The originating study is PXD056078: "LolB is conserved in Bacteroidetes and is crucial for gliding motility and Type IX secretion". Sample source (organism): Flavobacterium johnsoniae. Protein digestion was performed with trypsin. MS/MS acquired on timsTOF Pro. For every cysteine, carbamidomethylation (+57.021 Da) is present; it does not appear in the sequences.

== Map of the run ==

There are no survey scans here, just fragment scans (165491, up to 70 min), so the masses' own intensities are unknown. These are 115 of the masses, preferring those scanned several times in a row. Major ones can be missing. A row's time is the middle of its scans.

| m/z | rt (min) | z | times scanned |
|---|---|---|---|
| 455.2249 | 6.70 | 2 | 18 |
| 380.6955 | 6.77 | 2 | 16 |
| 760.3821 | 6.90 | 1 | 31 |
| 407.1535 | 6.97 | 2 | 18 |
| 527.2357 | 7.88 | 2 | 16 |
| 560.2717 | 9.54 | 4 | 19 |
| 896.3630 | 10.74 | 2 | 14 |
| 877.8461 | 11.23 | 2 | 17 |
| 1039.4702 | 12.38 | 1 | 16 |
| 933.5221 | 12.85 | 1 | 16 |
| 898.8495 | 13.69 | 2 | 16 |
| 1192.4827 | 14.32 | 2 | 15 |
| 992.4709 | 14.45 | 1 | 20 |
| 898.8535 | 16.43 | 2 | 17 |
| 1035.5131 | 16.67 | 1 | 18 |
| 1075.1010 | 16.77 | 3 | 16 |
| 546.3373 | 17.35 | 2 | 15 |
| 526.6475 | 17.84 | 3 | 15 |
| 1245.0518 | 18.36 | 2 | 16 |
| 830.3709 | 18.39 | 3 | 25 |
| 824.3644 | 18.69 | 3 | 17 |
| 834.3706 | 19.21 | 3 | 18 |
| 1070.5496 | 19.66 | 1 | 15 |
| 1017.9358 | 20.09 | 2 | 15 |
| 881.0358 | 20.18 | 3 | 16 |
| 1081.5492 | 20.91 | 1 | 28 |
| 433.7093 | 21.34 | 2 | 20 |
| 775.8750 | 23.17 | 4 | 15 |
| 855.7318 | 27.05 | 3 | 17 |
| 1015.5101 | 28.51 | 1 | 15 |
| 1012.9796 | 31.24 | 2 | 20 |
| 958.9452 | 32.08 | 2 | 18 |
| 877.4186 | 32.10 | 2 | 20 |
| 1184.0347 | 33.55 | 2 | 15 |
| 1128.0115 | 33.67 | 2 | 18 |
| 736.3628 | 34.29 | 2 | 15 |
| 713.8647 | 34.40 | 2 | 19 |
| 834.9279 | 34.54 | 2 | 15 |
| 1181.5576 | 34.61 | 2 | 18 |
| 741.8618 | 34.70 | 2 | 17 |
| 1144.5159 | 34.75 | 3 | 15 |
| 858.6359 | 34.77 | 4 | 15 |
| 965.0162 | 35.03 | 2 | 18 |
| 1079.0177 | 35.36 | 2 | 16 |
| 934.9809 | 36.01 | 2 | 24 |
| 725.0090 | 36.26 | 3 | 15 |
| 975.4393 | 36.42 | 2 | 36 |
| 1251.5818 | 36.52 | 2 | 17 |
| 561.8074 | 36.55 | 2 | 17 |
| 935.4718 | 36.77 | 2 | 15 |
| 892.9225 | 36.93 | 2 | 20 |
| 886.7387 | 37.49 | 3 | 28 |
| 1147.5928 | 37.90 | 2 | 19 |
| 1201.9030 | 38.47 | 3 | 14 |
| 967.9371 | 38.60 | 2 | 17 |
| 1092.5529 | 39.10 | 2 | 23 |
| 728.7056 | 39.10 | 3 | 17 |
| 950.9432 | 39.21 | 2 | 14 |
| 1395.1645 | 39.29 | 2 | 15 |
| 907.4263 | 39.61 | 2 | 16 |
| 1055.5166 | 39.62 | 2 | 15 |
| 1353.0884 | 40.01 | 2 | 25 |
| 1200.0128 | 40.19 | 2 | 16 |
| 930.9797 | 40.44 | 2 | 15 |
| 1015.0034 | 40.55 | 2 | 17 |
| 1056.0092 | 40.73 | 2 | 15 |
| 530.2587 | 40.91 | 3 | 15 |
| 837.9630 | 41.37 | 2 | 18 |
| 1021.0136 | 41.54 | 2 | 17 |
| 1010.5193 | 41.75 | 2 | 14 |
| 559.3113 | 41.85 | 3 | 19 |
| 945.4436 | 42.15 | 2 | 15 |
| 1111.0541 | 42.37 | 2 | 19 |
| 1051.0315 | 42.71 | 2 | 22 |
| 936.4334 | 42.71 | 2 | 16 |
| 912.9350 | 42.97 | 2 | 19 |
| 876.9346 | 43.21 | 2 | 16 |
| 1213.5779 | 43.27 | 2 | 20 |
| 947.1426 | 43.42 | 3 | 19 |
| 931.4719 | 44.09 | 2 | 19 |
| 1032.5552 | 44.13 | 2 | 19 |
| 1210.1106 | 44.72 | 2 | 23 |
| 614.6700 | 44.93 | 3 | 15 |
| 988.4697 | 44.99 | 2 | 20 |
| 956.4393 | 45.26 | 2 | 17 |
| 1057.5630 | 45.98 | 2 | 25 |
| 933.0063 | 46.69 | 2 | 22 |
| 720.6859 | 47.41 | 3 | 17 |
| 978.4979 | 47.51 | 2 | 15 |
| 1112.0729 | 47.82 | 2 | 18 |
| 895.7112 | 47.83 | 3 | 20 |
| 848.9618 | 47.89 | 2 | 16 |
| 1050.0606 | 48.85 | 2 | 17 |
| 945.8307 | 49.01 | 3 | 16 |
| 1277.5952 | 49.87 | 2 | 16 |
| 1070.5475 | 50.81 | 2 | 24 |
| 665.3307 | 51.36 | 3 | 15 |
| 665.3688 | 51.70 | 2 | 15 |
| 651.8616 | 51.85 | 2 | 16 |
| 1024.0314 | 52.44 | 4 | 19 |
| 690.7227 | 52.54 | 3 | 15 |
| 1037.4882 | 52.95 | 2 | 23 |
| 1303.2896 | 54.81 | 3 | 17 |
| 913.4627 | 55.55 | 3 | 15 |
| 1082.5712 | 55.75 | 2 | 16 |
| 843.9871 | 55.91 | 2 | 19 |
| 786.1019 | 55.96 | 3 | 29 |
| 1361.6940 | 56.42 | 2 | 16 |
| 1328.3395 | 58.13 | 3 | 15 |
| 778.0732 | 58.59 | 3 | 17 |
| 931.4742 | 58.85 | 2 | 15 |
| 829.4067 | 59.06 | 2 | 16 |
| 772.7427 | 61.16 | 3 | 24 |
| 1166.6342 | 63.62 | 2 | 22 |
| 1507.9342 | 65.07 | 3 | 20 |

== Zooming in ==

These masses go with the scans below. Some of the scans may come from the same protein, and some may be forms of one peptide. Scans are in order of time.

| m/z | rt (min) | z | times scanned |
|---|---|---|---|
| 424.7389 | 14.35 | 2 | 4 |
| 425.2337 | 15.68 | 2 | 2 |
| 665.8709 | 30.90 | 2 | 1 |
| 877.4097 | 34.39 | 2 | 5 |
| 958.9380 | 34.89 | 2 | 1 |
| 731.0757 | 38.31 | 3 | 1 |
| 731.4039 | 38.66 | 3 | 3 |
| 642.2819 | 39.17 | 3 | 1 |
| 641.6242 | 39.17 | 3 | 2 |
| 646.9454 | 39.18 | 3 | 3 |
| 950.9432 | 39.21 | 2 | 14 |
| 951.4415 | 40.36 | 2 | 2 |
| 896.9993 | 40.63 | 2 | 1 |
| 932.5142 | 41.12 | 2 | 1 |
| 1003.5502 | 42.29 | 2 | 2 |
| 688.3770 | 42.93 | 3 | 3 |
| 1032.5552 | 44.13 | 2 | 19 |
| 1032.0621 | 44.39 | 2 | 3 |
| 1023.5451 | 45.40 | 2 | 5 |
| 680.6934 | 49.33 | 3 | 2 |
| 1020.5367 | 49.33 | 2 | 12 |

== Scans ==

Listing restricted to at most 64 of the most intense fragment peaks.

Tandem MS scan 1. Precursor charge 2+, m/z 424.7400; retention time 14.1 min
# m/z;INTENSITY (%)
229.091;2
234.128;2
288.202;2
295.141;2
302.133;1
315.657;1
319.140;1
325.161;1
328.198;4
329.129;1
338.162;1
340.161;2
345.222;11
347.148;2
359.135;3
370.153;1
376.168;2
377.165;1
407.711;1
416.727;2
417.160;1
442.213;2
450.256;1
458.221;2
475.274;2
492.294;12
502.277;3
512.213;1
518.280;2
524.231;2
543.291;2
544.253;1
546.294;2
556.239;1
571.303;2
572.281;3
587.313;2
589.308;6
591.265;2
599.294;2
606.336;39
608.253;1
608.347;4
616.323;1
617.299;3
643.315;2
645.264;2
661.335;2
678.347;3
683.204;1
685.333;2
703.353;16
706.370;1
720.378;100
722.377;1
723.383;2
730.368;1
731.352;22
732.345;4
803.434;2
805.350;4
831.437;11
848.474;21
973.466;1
Best match: KNNFGIR [0.99]
Source protein: SusC-like TonB-dependent receptor (Fjoh_4559, A5FB67)
Explained peaks:
720.378 → y6
606.336 → y5
848.474 → parent
703.353 → y6-NH3
492.294 → y4
345.222 → y3
589.308 → y5-NH3
328.198 → y3-NH3
340.161 → b3-NH3
475.274 → y4-NH3
288.202 → y2
229.091 → int. NN
319.140 → int. NFG
544.253 → b5-NH3

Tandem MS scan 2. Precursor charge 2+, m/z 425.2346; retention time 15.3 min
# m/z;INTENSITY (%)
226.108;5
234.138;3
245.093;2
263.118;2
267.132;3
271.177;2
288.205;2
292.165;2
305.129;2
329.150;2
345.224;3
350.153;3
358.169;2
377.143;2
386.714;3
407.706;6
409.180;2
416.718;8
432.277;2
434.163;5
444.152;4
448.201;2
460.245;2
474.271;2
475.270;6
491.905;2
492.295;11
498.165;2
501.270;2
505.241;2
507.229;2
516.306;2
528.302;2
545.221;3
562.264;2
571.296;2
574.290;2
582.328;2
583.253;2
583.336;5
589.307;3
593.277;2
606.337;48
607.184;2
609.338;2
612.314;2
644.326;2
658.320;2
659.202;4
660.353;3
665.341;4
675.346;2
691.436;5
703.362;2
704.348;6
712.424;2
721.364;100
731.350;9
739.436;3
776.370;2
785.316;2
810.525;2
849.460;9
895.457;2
Against scan 1, this peptide measures about 0.99 Da heavier. Shared peaks include scan 1's y2, y3, y4 and y5. Shifted by that mass: that scan's y6 to 721.364.
Best match: KN[+0.9840]NFGIR [0.99]
Source protein: SusC-like TonB-dependent receptor (Fjoh_4559, A5FB67)
Explained peaks:
721.364 → y6
606.337 → y5
492.295 → y4
849.460 → parent
416.718 → parent-NH3 2+
475.270 → y4-NH3
589.307 → y5-NH3
345.224 → y3
675.346 → b6
271.177 → y2-NH3
658.320 → b6-NH3
288.205 → y2
505.241 → b4
562.264 → b5
377.143 → int. N[+0.9840]NF
358.169 → b3

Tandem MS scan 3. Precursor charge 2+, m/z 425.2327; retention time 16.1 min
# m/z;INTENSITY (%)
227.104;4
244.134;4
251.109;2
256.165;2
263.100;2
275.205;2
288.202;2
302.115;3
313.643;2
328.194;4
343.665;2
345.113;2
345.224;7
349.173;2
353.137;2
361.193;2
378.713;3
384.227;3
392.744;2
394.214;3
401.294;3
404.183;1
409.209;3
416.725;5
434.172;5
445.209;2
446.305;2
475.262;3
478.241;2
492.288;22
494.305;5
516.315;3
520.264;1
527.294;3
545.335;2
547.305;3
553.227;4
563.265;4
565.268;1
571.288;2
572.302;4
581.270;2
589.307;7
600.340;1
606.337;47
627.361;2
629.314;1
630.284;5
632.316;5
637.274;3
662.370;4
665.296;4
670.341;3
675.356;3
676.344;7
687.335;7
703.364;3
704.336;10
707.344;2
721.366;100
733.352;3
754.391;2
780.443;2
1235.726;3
The same precursor as scan 2. Recurring here: that scan's b6, y2, y3, y4, y5 and y6.
Best match: KN[+0.9840]NFGIR [0.99]
Source protein: SusC-like TonB-dependent receptor (Fjoh_4559, A5FB67)
Explained peaks:
721.366 → y6
606.337 → y5
492.288 → y4
704.336 → y6-NH3
345.224 → y3
589.307 → y5-NH3
416.725 → parent-NH3 2+
227.104 → b2-NH3
244.134 → b2
328.194 → y3-NH3
475.262 → y4-NH3
675.356 → b6
288.202 → y2

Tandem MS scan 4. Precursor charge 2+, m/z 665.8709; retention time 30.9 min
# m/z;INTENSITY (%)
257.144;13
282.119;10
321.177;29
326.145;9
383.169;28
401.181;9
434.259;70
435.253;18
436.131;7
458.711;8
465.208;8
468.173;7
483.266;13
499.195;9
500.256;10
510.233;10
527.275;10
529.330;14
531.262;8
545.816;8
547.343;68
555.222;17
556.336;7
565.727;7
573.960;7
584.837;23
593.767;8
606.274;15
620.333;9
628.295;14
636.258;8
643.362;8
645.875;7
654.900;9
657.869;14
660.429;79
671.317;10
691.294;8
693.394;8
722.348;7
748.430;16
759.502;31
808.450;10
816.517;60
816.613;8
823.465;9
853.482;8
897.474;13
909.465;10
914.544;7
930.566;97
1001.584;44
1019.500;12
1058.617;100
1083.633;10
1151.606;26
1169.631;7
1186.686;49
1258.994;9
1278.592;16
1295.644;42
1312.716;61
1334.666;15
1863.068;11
Best match: GSQGANGVILLSSK [0.99]
Source protein: SusC-like TonB-dependent receptor (Fjoh_4559, A5FB67)
Explained peaks:
1058.617 → y11
930.566 → y9
660.429 → y6
434.259 → y4
547.343 → y5
816.517 → y8
1186.686 → y12
1001.584 → y10
759.502 → y7
321.177 → y3
383.169 → b5-H2O
584.837 → y12-H2O 2+
555.222 → b7-NH3
529.330 → y5-H2O
897.474 → b10
671.317 → b8
401.181 → b5
1169.631 → y12-NH3

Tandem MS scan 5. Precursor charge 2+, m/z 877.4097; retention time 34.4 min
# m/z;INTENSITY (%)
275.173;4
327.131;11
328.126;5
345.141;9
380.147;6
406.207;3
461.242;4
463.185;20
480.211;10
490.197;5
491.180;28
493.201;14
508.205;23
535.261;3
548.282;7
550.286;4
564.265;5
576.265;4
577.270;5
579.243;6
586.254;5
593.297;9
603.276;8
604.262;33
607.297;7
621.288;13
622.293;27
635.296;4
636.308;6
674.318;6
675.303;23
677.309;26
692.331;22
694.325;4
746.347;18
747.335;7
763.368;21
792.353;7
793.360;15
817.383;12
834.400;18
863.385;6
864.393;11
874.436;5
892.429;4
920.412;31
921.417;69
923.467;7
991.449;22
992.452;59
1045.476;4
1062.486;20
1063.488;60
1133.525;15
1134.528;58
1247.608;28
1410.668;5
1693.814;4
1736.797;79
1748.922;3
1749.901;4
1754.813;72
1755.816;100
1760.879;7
Best match: QTDYLAAAGADESWGAK [0.99]
Source protein: SusC-like TonB-dependent receptor (Fjoh_4559, A5FB67)
Explained peaks:
604.262 → b5-NH3
920.412 → y9
491.180 → b4-NH3
675.303 → b6-NH3
508.205 → b4
692.331 → b6
991.449 → y10
763.368 → b7
1062.486 → y11
834.400 → b8
1133.525 → y12
621.288 → b5
327.131 → b3-H2O
480.211 → a4
593.297 → a5
345.141 → b3
603.276 → b5-H2O
792.353 → y7
548.282 → y5
380.147 → int. TDY
863.385 → y8
674.318 → b6-H2O
490.197 → b4-H2O
275.173 → y3

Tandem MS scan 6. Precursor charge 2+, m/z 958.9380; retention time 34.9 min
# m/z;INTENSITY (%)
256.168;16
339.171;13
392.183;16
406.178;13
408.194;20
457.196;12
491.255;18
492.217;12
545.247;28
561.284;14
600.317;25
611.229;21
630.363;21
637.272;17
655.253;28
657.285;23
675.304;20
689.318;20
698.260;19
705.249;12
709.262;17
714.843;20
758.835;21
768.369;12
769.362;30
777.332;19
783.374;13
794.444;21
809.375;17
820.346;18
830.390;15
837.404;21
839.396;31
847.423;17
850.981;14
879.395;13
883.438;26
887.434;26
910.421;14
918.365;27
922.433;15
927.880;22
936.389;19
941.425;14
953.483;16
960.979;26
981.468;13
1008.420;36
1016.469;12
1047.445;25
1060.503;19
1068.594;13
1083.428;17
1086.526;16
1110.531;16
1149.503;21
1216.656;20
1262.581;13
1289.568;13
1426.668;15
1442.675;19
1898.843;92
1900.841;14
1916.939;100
Best match: not identified

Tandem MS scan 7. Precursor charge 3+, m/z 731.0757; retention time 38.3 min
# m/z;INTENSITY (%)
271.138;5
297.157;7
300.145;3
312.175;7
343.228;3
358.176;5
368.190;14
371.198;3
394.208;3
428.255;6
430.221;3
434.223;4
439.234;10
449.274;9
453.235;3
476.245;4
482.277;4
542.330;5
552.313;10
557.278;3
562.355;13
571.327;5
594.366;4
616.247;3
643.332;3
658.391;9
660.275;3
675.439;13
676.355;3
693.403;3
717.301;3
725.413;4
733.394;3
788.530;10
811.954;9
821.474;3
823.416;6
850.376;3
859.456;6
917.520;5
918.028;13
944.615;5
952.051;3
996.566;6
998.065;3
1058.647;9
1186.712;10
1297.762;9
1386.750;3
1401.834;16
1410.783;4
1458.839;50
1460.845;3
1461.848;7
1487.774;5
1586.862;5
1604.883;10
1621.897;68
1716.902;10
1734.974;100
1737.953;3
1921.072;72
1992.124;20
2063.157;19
Best match: GAAASVLYGSQGANGVILLSSKK [0.99]
Source protein: SusC-like TonB-dependent receptor (Fjoh_4559, A5FB67)
Explained peaks:
1734.974 → y17
1921.072 → y19
1621.897 → y16
1458.839 → y15
1992.124 → y20
2063.157 → y21
1401.834 → y14
675.439 → y6
562.355 → y5
1186.712 → y12
439.234 → b6-H2O
788.530 → y7
552.313 → b7-H2O
1604.883 → y16-NH3
449.274 → y4
1297.762 → y13-NH3
1058.647 → y10
996.566 → y20 2+
271.138 → b4
944.615 → y9
358.176 → b5
917.520 → y18 2+
725.413 → parent-NH3 3+
952.051 → y19-H2O 2+
733.394 → b8

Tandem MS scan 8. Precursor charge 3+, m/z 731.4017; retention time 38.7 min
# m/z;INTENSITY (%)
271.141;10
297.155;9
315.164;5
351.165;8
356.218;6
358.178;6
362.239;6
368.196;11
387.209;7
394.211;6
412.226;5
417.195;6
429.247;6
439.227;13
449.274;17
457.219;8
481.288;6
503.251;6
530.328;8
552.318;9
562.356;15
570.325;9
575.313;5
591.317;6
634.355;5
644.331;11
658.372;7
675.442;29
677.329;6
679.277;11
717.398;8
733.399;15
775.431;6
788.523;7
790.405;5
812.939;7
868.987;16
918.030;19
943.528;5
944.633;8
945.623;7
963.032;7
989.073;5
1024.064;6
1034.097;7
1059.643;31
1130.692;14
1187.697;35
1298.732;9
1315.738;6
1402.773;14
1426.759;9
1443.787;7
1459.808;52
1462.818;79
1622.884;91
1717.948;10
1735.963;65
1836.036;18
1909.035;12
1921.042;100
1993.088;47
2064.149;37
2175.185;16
Relative to scan 7, the neutral mass is about 0.98 Da heavier. Recurring here: that scan's b4, b5, b8, y4, y5, y6 and y7. Moved by the same mass: that scan's y10 to 1059.643, y12 to 1187.697, y15 to 1459.808, y16 to 1622.884, y17 to 1735.963.
Best match: GAAASVLYGSQGAN[+0.9840]GVILLSSKK [0.95]
Source protein: SusC-like TonB-dependent receptor (Fjoh_4559, A5FB67)
Explained peaks:
1622.884 → y16
1735.963 → y17
1459.808 → y15
1993.088 → y20
2064.149 → y21
1187.697 → y12
1059.643 → y10
675.442 → y6
918.030 → y18 2+
449.274 → y4
562.356 → y5
733.399 → b8
1402.773 → y14
1130.692 → y11
439.227 → b6-H2O
1717.948 → y17-H2O
271.141 → b4
552.318 → b7-H2O
570.325 → b7
1298.732 → y13-NH3
530.328 → y10 2+
658.372 → y13 2+
788.523 → y7
1315.738 → y13
358.178 → b5
362.239 → y3
1024.064 → y21-NH3 2+
790.405 → b9

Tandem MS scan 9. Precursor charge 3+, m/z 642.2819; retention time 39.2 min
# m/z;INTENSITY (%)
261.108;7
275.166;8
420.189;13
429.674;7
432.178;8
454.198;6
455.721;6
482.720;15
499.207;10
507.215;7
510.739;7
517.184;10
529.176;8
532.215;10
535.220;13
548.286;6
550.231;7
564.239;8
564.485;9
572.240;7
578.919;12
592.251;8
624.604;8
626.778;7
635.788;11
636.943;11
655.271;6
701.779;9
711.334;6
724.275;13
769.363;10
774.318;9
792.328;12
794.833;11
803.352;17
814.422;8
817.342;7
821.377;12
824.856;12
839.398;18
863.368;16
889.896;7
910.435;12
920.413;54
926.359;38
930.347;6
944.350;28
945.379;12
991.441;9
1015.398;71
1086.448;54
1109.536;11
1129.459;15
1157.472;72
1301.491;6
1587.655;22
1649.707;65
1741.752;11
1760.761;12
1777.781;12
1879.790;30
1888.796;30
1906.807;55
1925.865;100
Best match: FQTDYLAAAGADESWGAK + an aluminium ion in place of three protons (+23.958 Da) (site open) [0.90]
Source protein: SusC-like TonB-dependent receptor (Fjoh_4559, A5FB67)
Explained peaks:
1157.472 → y12
1015.398 → y10
1649.707 → y16
1086.448 → y11
926.359 → y9-H2O
839.398 → b7
535.220 → y11-NH3 2+
1777.781 → y17
910.435 → b8
1760.761 → y17-NH3
821.377 → b7-H2O
1109.536 → b11
635.788 → y13 2+
499.207 → y10-H2O 2+
275.166 → y3
626.778 → y13-H2O 2+
655.271 → b5
548.286 → y5

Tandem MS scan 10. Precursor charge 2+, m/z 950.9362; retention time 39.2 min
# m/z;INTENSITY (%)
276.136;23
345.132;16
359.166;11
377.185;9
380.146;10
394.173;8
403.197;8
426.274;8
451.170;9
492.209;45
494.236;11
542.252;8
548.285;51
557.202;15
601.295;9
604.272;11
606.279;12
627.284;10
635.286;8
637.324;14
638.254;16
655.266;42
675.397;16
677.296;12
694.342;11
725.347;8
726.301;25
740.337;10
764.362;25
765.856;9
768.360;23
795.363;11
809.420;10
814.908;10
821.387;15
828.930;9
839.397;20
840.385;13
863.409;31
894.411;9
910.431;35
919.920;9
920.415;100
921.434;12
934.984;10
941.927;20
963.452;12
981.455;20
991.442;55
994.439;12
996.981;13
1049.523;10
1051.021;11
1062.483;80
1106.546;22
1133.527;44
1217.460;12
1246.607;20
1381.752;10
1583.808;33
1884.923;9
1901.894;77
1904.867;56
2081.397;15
Relative to scan 9, this peptide measures about 23.97 Da lighter. The peaks in common include scan 9's b5, b7, b8 and y5. Moved by the same mass: scan 9's y10 to 991.442, y11 to 1062.483, y12 to 1133.527.
Best match: FQTDYLAAAGADESWGAK [0.99]
Source protein: SusC-like TonB-dependent receptor (Fjoh_4559, A5FB67)
Explained peaks:
920.415 → y9
1062.483 → y11
991.442 → y10
548.285 → y5
492.209 → b4
1133.527 → y12
655.266 → b5
910.431 → b8
276.136 → b2
768.360 → b6
839.397 → b7
1246.607 → y13
981.455 → b9
941.927 → parent-H2O 2+
638.254 → b5-NH3
821.387 → b7-H2O
963.452 → b9-H2O
359.166 → b3-H2O
380.146 → int. TDY
377.185 → b3

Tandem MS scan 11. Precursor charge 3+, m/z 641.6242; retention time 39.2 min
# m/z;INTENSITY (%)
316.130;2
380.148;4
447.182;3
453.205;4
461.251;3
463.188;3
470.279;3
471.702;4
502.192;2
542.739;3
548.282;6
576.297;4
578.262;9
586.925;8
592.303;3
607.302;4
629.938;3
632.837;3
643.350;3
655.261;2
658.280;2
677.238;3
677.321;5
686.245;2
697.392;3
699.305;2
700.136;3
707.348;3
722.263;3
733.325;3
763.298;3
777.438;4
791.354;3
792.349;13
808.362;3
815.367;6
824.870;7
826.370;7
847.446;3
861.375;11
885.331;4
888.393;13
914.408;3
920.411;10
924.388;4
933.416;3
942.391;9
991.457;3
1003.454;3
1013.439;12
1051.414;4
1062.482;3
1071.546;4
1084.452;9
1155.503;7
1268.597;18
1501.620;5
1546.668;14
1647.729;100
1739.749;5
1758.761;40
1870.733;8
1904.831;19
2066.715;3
Against scan 10, this peptide measures about 21.99 Da heavier. Recurring here: scan 10's b5 and y5. Moved by the same mass: that scan's y9 to 942.391, y10 to 1013.439, y11 to 1084.452, y12 to 1155.503, y13 to 1268.597.
Best match: FQTDYLAAAGADESWGAK and a sodium ion in place of a proton (+21.982 Da), position not fixed by the fragments [0.90]
Source protein: SusC-like TonB-dependent receptor (Fjoh_4559, A5FB67)
Explained peaks:
1647.729 → y16
1758.761 → b17-H2O
1268.597 → y13
1546.668 → y15
888.393 → y17 2+
1013.439 → y10
1084.452 → y11
942.391 → y9
578.262 → y12 2+
1155.503 → y12
548.282 → y5
815.367 → y16-H2O 2+
677.321 → y6
471.702 → y9 2+
924.388 → y9-H2O
380.148 → int. TDY
542.739 → y11 2+
461.251 → y4
463.188 → y9-NH3 2+
655.261 → b5

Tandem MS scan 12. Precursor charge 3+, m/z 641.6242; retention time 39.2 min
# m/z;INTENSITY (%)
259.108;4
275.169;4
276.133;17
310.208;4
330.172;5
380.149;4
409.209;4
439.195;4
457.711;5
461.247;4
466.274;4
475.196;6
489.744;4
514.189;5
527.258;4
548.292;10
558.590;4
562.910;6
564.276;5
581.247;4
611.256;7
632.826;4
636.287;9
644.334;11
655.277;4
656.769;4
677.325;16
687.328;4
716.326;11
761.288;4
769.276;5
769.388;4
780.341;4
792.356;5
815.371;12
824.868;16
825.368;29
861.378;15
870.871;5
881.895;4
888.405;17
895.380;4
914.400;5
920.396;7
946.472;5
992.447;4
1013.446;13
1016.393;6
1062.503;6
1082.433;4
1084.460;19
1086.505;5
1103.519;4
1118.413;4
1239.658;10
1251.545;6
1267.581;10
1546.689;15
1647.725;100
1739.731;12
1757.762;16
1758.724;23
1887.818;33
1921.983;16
Same precursor as scan 11 and at about the same time. A modification may sit on another residue here, which would move the fragments between the two sites. Shared peaks include scan 11's y4, y5, y6, y15, y16 and y17 2+.
Best match: FQTDYLAAAGADESWGAK plus a sodium ion in place of a proton (+21.982 Da), site not determined [0.90]
Source protein: SusC-like TonB-dependent receptor (Fjoh_4559, A5FB67)
Explained peaks:
1647.725 → y16
1758.724 → b17-H2O
276.133 → b2
888.405 → y17 2+
1757.762 → y17-H2O
677.325 → y6
1546.689 → y15
861.378 → b7
815.371 → y16-H2O 2+
548.292 → y5
920.396 → y9
1062.503 → y11
792.356 → y7
914.400 → b8-H2O
514.189 → b4
275.169 → y3
259.108 → b2-NH3
461.247 → y4

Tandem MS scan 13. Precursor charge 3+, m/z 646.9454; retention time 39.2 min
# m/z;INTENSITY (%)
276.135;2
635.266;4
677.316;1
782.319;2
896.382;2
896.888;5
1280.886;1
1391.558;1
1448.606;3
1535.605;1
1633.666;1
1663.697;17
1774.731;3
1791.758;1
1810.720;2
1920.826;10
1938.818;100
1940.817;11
Best match: FQTDYLAAAGADESWGAK + a calcium ion in place of two protons (+37.947 Da) (site open) [0.40]
Source protein: SusC-like TonB-dependent receptor (Fjoh_4559, A5FB67), if the peptide is right
Explained peaks:
1938.818 → parent
1663.697 → y16
896.382 → y17 2+
276.135 → b2
1791.758 → y17
1391.558 → b13

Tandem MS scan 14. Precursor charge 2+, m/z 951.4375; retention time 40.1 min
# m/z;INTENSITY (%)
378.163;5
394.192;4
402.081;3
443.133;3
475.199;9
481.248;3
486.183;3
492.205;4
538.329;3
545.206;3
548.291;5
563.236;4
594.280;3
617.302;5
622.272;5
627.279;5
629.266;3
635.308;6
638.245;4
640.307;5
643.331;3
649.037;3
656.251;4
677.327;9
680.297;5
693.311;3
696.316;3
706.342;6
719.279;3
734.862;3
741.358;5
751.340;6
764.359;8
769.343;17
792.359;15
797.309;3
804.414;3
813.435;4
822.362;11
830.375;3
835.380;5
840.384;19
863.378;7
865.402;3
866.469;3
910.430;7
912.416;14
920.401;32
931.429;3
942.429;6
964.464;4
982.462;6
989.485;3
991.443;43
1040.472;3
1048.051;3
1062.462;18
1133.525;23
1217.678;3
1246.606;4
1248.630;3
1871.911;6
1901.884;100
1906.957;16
Against scan 10, this peptide measures about 1.00 Da heavier. Shared peaks include that scan's y5, y9, y10, y12 and y13. Moved by the same mass: scan 10's b7 to 840.384, b9 to 982.462.
Best match: FQ[+0.9840]TDYLAAAGADESWGAK [0.95]
Source protein: SusC-like TonB-dependent receptor (Fjoh_4559, A5FB67)
Explained peaks:
991.443 → y10
920.401 → y9
1133.525 → y12
840.384 → b7
769.343 → b6
792.359 → y7
822.362 → b7-H2O
677.327 → y6
863.378 → y8
751.340 → b6-H2O
982.462 → b9
942.429 → parent-H2O 2+
548.291 → y5
378.163 → b3
1246.606 → y13
638.245 → b5-H2O
656.251 → b5

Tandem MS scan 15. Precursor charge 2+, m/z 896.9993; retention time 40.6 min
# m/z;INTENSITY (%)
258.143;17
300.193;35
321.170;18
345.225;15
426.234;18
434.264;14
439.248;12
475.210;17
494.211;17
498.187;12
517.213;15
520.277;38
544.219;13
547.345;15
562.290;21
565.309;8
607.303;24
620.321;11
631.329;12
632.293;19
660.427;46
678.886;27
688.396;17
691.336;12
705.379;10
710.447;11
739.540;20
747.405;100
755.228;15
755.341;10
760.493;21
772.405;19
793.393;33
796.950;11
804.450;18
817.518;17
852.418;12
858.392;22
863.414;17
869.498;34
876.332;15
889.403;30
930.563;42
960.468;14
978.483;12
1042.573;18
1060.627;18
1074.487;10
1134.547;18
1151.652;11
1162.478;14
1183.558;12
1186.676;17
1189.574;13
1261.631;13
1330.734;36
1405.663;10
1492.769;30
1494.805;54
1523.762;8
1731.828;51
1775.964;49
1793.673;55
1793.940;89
Against scan 4, this peptide measures about 462.26 Da heavier. Recurring here: scan 4's y4, y5, y6, y9 and y12.
Best match: SVLYGSQGANGVILLSSK [0.90]
Source protein: SusC-like TonB-dependent receptor (Fjoh_4559, A5FB67)
Explained peaks:
747.405 → y15 2+
660.427 → y6
930.563 → y9
520.277 → b5
1330.734 → y14
300.193 → b3
607.303 → b6
863.414 → b9
1186.676 → y12
547.345 → y5
434.264 → y4

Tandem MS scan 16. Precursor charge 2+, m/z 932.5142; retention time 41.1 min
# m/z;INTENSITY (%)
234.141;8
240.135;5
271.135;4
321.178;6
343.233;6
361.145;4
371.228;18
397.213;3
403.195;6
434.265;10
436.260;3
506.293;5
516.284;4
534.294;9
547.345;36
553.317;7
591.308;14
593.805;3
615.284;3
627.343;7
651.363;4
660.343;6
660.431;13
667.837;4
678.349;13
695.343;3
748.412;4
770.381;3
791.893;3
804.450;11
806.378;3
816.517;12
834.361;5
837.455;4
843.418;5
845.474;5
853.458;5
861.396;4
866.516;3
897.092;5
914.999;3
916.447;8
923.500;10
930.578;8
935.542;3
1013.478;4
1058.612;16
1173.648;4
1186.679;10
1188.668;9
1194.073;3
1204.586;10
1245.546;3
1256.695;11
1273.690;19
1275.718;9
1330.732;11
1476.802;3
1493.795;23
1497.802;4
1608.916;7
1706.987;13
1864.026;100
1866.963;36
Against scan 15, this peptide measures about 71.03 Da heavier. Shared peaks include scan 15's y4, y5, y6, y9, y12 and y14. Moved by the same mass: that scan's b3 to 371.228 (b4 here), b5 to 591.308 (b6 here), b6 to 678.349 (b7 here).
Best match: ASVLYGSQGANGVILLSSK [0.99]
Source protein: SusC-like TonB-dependent receptor (Fjoh_4559, A5FB67)
Explained peaks:
1864.026 → parent
547.345 → y5
1493.795 → y15
1273.690 → y13
371.228 → b4
1058.612 → y11
591.308 → b6
678.349 → b7
660.431 → y6
816.517 → y8
1330.732 → y14
1256.695 → y13-NH3
434.265 → y4
923.500 → parent-H2O 2+
1204.586 → b13
1186.679 → y12
534.294 → b5
234.141 → y2
930.578 → y9
916.447 → b10-H2O
321.178 → y3
660.343 → b7-H2O
343.233 → a4
240.135 → b3-H2O
516.284 → b5-H2O

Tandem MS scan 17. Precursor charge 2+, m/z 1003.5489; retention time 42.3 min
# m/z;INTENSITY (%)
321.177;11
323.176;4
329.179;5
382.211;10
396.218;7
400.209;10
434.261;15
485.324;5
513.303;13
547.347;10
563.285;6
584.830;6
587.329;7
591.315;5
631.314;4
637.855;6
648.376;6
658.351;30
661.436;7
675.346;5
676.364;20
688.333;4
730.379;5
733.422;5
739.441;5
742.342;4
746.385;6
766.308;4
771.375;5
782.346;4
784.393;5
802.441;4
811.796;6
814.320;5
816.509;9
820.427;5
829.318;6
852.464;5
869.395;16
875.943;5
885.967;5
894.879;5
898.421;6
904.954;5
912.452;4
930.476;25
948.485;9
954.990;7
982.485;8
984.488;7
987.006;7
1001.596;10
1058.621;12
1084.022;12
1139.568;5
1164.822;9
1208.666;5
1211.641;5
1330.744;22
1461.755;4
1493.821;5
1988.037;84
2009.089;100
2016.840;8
Compared with scan 16, this peptide measures about 142.07 Da heavier. Recurring here: scan 16's y3, y4, y5, y8, y11, y14 and y15. Moved by the same mass: scan 16's b4 to 513.303 (b6 here), b5 to 676.364 (b7 here), b7 to 820.427 (b9 here).
Best match: AAASVLYGSQGANGVILLSSK [0.90]
Source protein: SusC-like TonB-dependent receptor (Fjoh_4559, A5FB67)
Explained peaks:
658.351 → b7-H2O
930.476 → b10-H2O
1330.744 → y14
676.364 → b7
434.261 → y4
513.303 → b6
1058.621 → y11
321.177 → y3
547.347 → y5
382.211 → b5-H2O
1001.596 → y10
948.485 → b10
816.509 → y8
648.376 → a7
584.830 → y12-H2O 2+
820.427 → b9
1493.821 → y15

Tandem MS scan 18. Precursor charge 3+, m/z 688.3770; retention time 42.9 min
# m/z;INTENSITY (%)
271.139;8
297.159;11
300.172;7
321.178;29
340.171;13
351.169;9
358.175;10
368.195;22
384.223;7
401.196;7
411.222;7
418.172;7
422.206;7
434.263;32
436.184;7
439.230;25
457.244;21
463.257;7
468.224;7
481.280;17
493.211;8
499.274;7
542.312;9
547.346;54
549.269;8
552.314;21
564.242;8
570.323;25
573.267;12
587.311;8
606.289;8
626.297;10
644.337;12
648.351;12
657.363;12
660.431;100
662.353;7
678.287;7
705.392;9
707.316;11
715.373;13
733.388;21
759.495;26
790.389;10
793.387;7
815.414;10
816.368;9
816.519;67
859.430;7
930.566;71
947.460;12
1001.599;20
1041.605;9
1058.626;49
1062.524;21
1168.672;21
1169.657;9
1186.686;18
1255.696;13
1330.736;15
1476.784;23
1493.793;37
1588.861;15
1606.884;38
Compared with scan 17, this peptide measures about 57.03 Da heavier. Recurring here: scan 17's y3, y4, y5, y8, y10, y11, y14 and y15. Moved by the same mass: scan 17's b6 to 570.323 (b7 here), b7 to 733.388 (b8 here).
Best match: GAAASVLYGSQGANGVILLSSK [0.99]
Source protein: SusC-like TonB-dependent receptor (Fjoh_4559, A5FB67)
Explained peaks:
660.431 → y6
930.566 → y9
816.519 → y8
547.346 → y5
1058.626 → y11
1606.884 → y16
1493.793 → y15
434.263 → y4
321.178 → y3
759.495 → y7
570.323 → b7
439.230 → b6-H2O
1476.784 → y15-NH3
457.244 → b6
733.388 → b8
1062.524 → b12
552.314 → b7-H2O
1168.672 → y12-H2O
1001.599 → y10
1186.686 → y12
1330.736 → y14
1588.861 → y16-H2O
715.373 → b8-H2O
1255.696 → y13-H2O
657.363 → y14-NH3 2+
358.175 → b5
1041.605 → y11-NH3
705.392 → a8
1169.657 → y12-NH3
271.139 → b4
463.257 → int. SVLY
384.223 → int. NGVI
859.430 → b10-H2O
436.184 → int. YGSQ

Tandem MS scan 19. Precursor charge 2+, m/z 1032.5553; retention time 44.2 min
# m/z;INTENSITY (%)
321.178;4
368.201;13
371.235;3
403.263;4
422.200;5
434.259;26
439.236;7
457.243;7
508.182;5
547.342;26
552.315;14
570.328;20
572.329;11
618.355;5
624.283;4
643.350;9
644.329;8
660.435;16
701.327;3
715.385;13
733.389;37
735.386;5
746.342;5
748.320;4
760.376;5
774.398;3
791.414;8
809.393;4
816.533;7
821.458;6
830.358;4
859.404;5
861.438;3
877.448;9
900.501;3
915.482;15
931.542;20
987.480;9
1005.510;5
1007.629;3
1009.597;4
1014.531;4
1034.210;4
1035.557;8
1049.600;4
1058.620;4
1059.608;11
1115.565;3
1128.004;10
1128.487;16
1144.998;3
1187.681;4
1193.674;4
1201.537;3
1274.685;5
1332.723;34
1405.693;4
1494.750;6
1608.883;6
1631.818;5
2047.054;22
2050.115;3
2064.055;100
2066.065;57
Compared with scan 18, the neutral mass is about 0.99 Da heavier. Recurring here: scan 18's b6, b7, b8, y3, y4, y5, y6 and y8. Shifted by that mass: that scan's y9 to 931.542, y11 to 1059.608, y12 to 1187.681, y15 to 1494.750.
Best match: GAAASVLYGSQGAN[+0.9840]GVILLSSK [0.99]
Source protein: SusC-like TonB-dependent receptor (Fjoh_4559, A5FB67)
Explained peaks:
733.389 → b8
547.342 → y5
434.259 → y4
570.328 → b7
931.542 → y9
660.435 → y6
552.315 → b7-H2O
715.385 → b8-H2O
1059.608 → y11
877.448 → b10
987.480 → b11-H2O
439.236 → b6-H2O
457.243 → b6
816.533 → y8
1494.750 → y15
1274.685 → y13
1005.510 → b11
1187.681 → y12
321.178 → y3
1115.565 → b13-H2O

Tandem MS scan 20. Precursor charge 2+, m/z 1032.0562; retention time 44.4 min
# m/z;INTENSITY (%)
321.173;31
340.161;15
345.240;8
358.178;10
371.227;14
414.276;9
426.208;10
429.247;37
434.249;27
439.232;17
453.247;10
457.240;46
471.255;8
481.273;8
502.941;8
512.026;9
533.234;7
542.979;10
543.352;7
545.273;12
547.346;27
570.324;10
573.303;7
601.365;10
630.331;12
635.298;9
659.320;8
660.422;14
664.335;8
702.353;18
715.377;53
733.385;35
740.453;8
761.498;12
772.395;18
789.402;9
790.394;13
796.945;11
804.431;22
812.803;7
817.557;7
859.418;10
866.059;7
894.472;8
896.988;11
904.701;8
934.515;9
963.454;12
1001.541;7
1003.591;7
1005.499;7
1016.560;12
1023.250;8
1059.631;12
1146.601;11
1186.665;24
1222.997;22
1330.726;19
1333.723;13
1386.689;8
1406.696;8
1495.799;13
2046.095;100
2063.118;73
The same neutral mass as scan 18, in a different charge state. The peaks in common include that scan's b6, b7, b8, y3, y5, y6, y12 and y14.
Best match: GAAASVLYGSQGANGVILLSSK [0.99]
Source protein: SusC-like TonB-dependent receptor (Fjoh_4559, A5FB67)
Explained peaks:
715.377 → b8-H2O
457.240 → b6
429.247 → a6
733.385 → b8
321.173 → y3
547.346 → y5
1186.665 → y12
1330.726 → y14
772.395 → b9-H2O
439.232 → b6-H2O
340.161 → b5-H2O
371.227 → int. ASVL
660.422 → y6
790.394 → b9
896.988 → y18 2+
358.178 → b5
570.324 → b7
859.418 → b10-H2O
1386.689 → b16-NH3
1005.499 → b11

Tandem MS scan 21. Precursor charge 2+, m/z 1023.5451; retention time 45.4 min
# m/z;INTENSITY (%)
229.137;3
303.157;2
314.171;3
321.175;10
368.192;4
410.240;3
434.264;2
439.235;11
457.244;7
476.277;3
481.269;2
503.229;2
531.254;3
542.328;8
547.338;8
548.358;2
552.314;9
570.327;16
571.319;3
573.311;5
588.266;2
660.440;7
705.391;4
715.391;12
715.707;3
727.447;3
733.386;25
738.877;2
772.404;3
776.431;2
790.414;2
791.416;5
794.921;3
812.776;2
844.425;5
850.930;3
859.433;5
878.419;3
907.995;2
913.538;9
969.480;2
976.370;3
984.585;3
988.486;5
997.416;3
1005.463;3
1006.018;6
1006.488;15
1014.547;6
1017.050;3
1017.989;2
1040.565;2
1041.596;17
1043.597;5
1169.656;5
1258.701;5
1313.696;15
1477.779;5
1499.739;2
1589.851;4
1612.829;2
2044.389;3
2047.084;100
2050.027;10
Against scan 20, the neutral mass is about 17.02 Da lighter. The peaks in common include scan 20's b6, b7, b8, y3 and y5. Moved by the same mass: scan 20's y12 to 1169.656, y14 to 1313.696.
Best match: GAAASVLYGSQGAN[-17.0265]GVILLSSK [0.70]
Source protein: SusC-like TonB-dependent receptor (Fjoh_4559, A5FB67), if the peptide is right
Explained peaks:
733.386 → b8
1041.596 → y11
570.327 → b7
1313.696 → y14
715.391 → b8-H2O
439.235 → b6-H2O
321.175 → y3
913.538 → y9
552.314 → b7-H2O
542.328 → a7
547.338 → y5
457.244 → b6
660.440 → y6
1014.547 → parent-H2O 2+
1169.656 → y12
859.433 → b10-H2O
988.486 → b11-NH3
705.391 → a8
1589.851 → y16
772.404 → b9-H2O
984.585 → y10
1499.739 → b17
790.414 → b9
738.877 → y15 2+
434.264 → y4
1612.829 → b18

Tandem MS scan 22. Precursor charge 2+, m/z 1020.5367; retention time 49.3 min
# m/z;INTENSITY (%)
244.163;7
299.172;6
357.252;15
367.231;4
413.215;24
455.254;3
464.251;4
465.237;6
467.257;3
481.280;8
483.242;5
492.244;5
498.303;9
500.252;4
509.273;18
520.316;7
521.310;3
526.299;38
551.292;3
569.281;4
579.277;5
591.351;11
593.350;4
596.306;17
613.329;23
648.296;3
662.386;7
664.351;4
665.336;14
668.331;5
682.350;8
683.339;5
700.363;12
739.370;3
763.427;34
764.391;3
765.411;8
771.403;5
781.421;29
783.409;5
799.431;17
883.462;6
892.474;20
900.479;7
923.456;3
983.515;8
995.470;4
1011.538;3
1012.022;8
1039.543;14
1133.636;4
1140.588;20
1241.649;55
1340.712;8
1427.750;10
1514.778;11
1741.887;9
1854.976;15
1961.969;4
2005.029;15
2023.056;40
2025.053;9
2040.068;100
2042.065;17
Best match: ANINLSSVTTFETAAYLPK [0.99]
Source protein: SusC-like TonB-dependent receptor (Fjoh_4559, A5FB67)
Explained peaks:
2040.068 → parent
1241.649 → y11
526.299 → b5
763.427 → y7
781.421 → b8-H2O
413.215 → b4
613.329 → b6
1140.588 → y10
892.474 → y8
509.273 → b5-NH3
596.306 → b6-NH3
799.431 → b8
357.252 → y3
1854.976 → y17
1039.543 → y9
700.363 → b7
591.351 → y5
1514.778 → y14
1427.750 → y13
498.303 → a5
1741.887 → y16
1340.712 → y12
1012.022 → parent-NH3 2+
983.515 → b10-H2O
682.350 → b7-H2O
900.479 → b9
520.316 → y4
662.386 → y6
244.163 → y2
883.462 → b9-NH3
299.172 → b3
683.339 → b7-NH3
1011.538 → parent-H2O 2+

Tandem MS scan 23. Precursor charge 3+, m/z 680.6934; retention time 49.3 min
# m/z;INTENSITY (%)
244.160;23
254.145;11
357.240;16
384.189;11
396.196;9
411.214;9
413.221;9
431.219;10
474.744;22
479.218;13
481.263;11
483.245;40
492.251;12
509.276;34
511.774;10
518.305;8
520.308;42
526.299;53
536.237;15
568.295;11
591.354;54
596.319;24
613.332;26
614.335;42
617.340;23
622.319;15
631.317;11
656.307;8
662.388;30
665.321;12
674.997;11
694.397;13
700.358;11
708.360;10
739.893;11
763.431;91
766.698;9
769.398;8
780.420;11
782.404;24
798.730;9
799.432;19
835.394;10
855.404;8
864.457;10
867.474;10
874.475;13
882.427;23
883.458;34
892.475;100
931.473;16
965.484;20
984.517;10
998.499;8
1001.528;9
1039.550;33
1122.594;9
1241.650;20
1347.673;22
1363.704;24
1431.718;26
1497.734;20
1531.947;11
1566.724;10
The same neutral mass as scan 22, at another charge and at about the same time. Recurring here: that scan's b8, y4, y5, y6, y7, y8, y9 and y11.
Best match: ANINLSSVTTFETAAYLPK [0.99]
Source protein: SusC-like TonB-dependent receptor (Fjoh_4559, A5FB67)
Explained peaks:
892.475 → y8
763.431 → y7
591.354 → y5
526.299 → b5
520.308 → y4
883.458 → b9-NH3
509.276 → b5-NH3
1039.550 → y9
662.388 → y6
1431.718 → b14-H2O
613.332 → b6
782.404 → b8-NH3
1241.650 → y11
1497.734 → y14-NH3
799.432 → b8
874.475 → y8-H2O
479.218 → int. TTFE
700.358 → b7
984.517 → b10-NH3
1001.528 → b10
413.221 → b4
1122.594 → y10-H2O

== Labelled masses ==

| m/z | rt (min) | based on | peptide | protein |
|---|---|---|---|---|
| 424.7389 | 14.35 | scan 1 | KNNFGIR | SusC-like TonB-dependent receptor (A5FB67) |
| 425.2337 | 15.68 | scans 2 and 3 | KN[+0.9840]NFGIR | SusC-like TonB-dependent receptor (A5FB67) |
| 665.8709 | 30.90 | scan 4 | GSQGANGVILLSSK | SusC-like TonB-dependent receptor (A5FB67) |
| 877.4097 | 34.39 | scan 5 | QTDYLAAAGADESWGAK | SusC-like TonB-dependent receptor (A5FB67) |
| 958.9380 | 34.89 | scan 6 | unassigned | - |
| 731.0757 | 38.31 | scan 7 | GAAASVLYGSQGANGVILLSSKK | SusC-like TonB-dependent receptor (A5FB67) |
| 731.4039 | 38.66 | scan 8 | GAAASVLYGSQGAN[+0.9840]GVILLSSKK | SusC-like TonB-dependent receptor (A5FB67) |
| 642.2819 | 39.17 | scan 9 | FQTDYLAAAGADESWGAK, carrying an aluminium ion in place of three protons (+23.958 Da) at an undetermined site | SusC-like TonB-dependent receptor (A5FB67) |
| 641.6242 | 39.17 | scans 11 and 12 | FQTDYLAAAGADESWGAK with a sodium ion in place of a proton (+21.982 Da) (unlocalised) | SusC-like TonB-dependent receptor (A5FB67) |
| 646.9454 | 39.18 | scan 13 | FQTDYLAAAGADESWGAK plus a calcium ion in place of two protons (+37.947 Da), site not determined (only a guess) | SusC-like TonB-dependent receptor (A5FB67), if the peptide is right |
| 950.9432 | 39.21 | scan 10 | FQTDYLAAAGADESWGAK | SusC-like TonB-dependent receptor (A5FB67) |
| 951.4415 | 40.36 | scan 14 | FQ[+0.9840]TDYLAAAGADESWGAK | SusC-like TonB-dependent receptor (A5FB67) |
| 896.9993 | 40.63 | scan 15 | SVLYGSQGANGVILLSSK | SusC-like TonB-dependent receptor (A5FB67) |
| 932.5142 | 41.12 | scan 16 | ASVLYGSQGANGVILLSSK | SusC-like TonB-dependent receptor (A5FB67) |
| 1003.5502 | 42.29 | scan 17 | AAASVLYGSQGANGVILLSSK | SusC-like TonB-dependent receptor (A5FB67) |
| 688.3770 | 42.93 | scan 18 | GAAASVLYGSQGANGVILLSSK | SusC-like TonB-dependent receptor (A5FB67) |
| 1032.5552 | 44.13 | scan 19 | GAAASVLYGSQGAN[+0.9840]GVILLSSK | SusC-like TonB-dependent receptor (A5FB67) |
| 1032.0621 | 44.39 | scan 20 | GAAASVLYGSQGANGVILLSSK | SusC-like TonB-dependent receptor (A5FB67) |
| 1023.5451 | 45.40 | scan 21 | GAAASVLYGSQGAN[-17.0265]GVILLSSK (uncertain) | SusC-like TonB-dependent receptor (A5FB67), if the peptide is right |
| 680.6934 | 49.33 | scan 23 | ANINLSSVTTFETAAYLPK | SusC-like TonB-dependent receptor (A5FB67) |
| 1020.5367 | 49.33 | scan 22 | ANINLSSVTTFETAAYLPK | SusC-like TonB-dependent receptor (A5FB67) |

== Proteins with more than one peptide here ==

- Scans 1, 2, 3, 4, 5, 7, 8, 9, 10, 11, 12, 14, 15, 16, 17, 18, 19, 20, 22 and 23: 10 peptides of SusC-like TonB-dependent receptor (Fjoh_4559, A5FB67). These scans cover residues 227-249, 255-291 and 343-349 of its 1010 residues. Scans 13 and 21 may belong here too.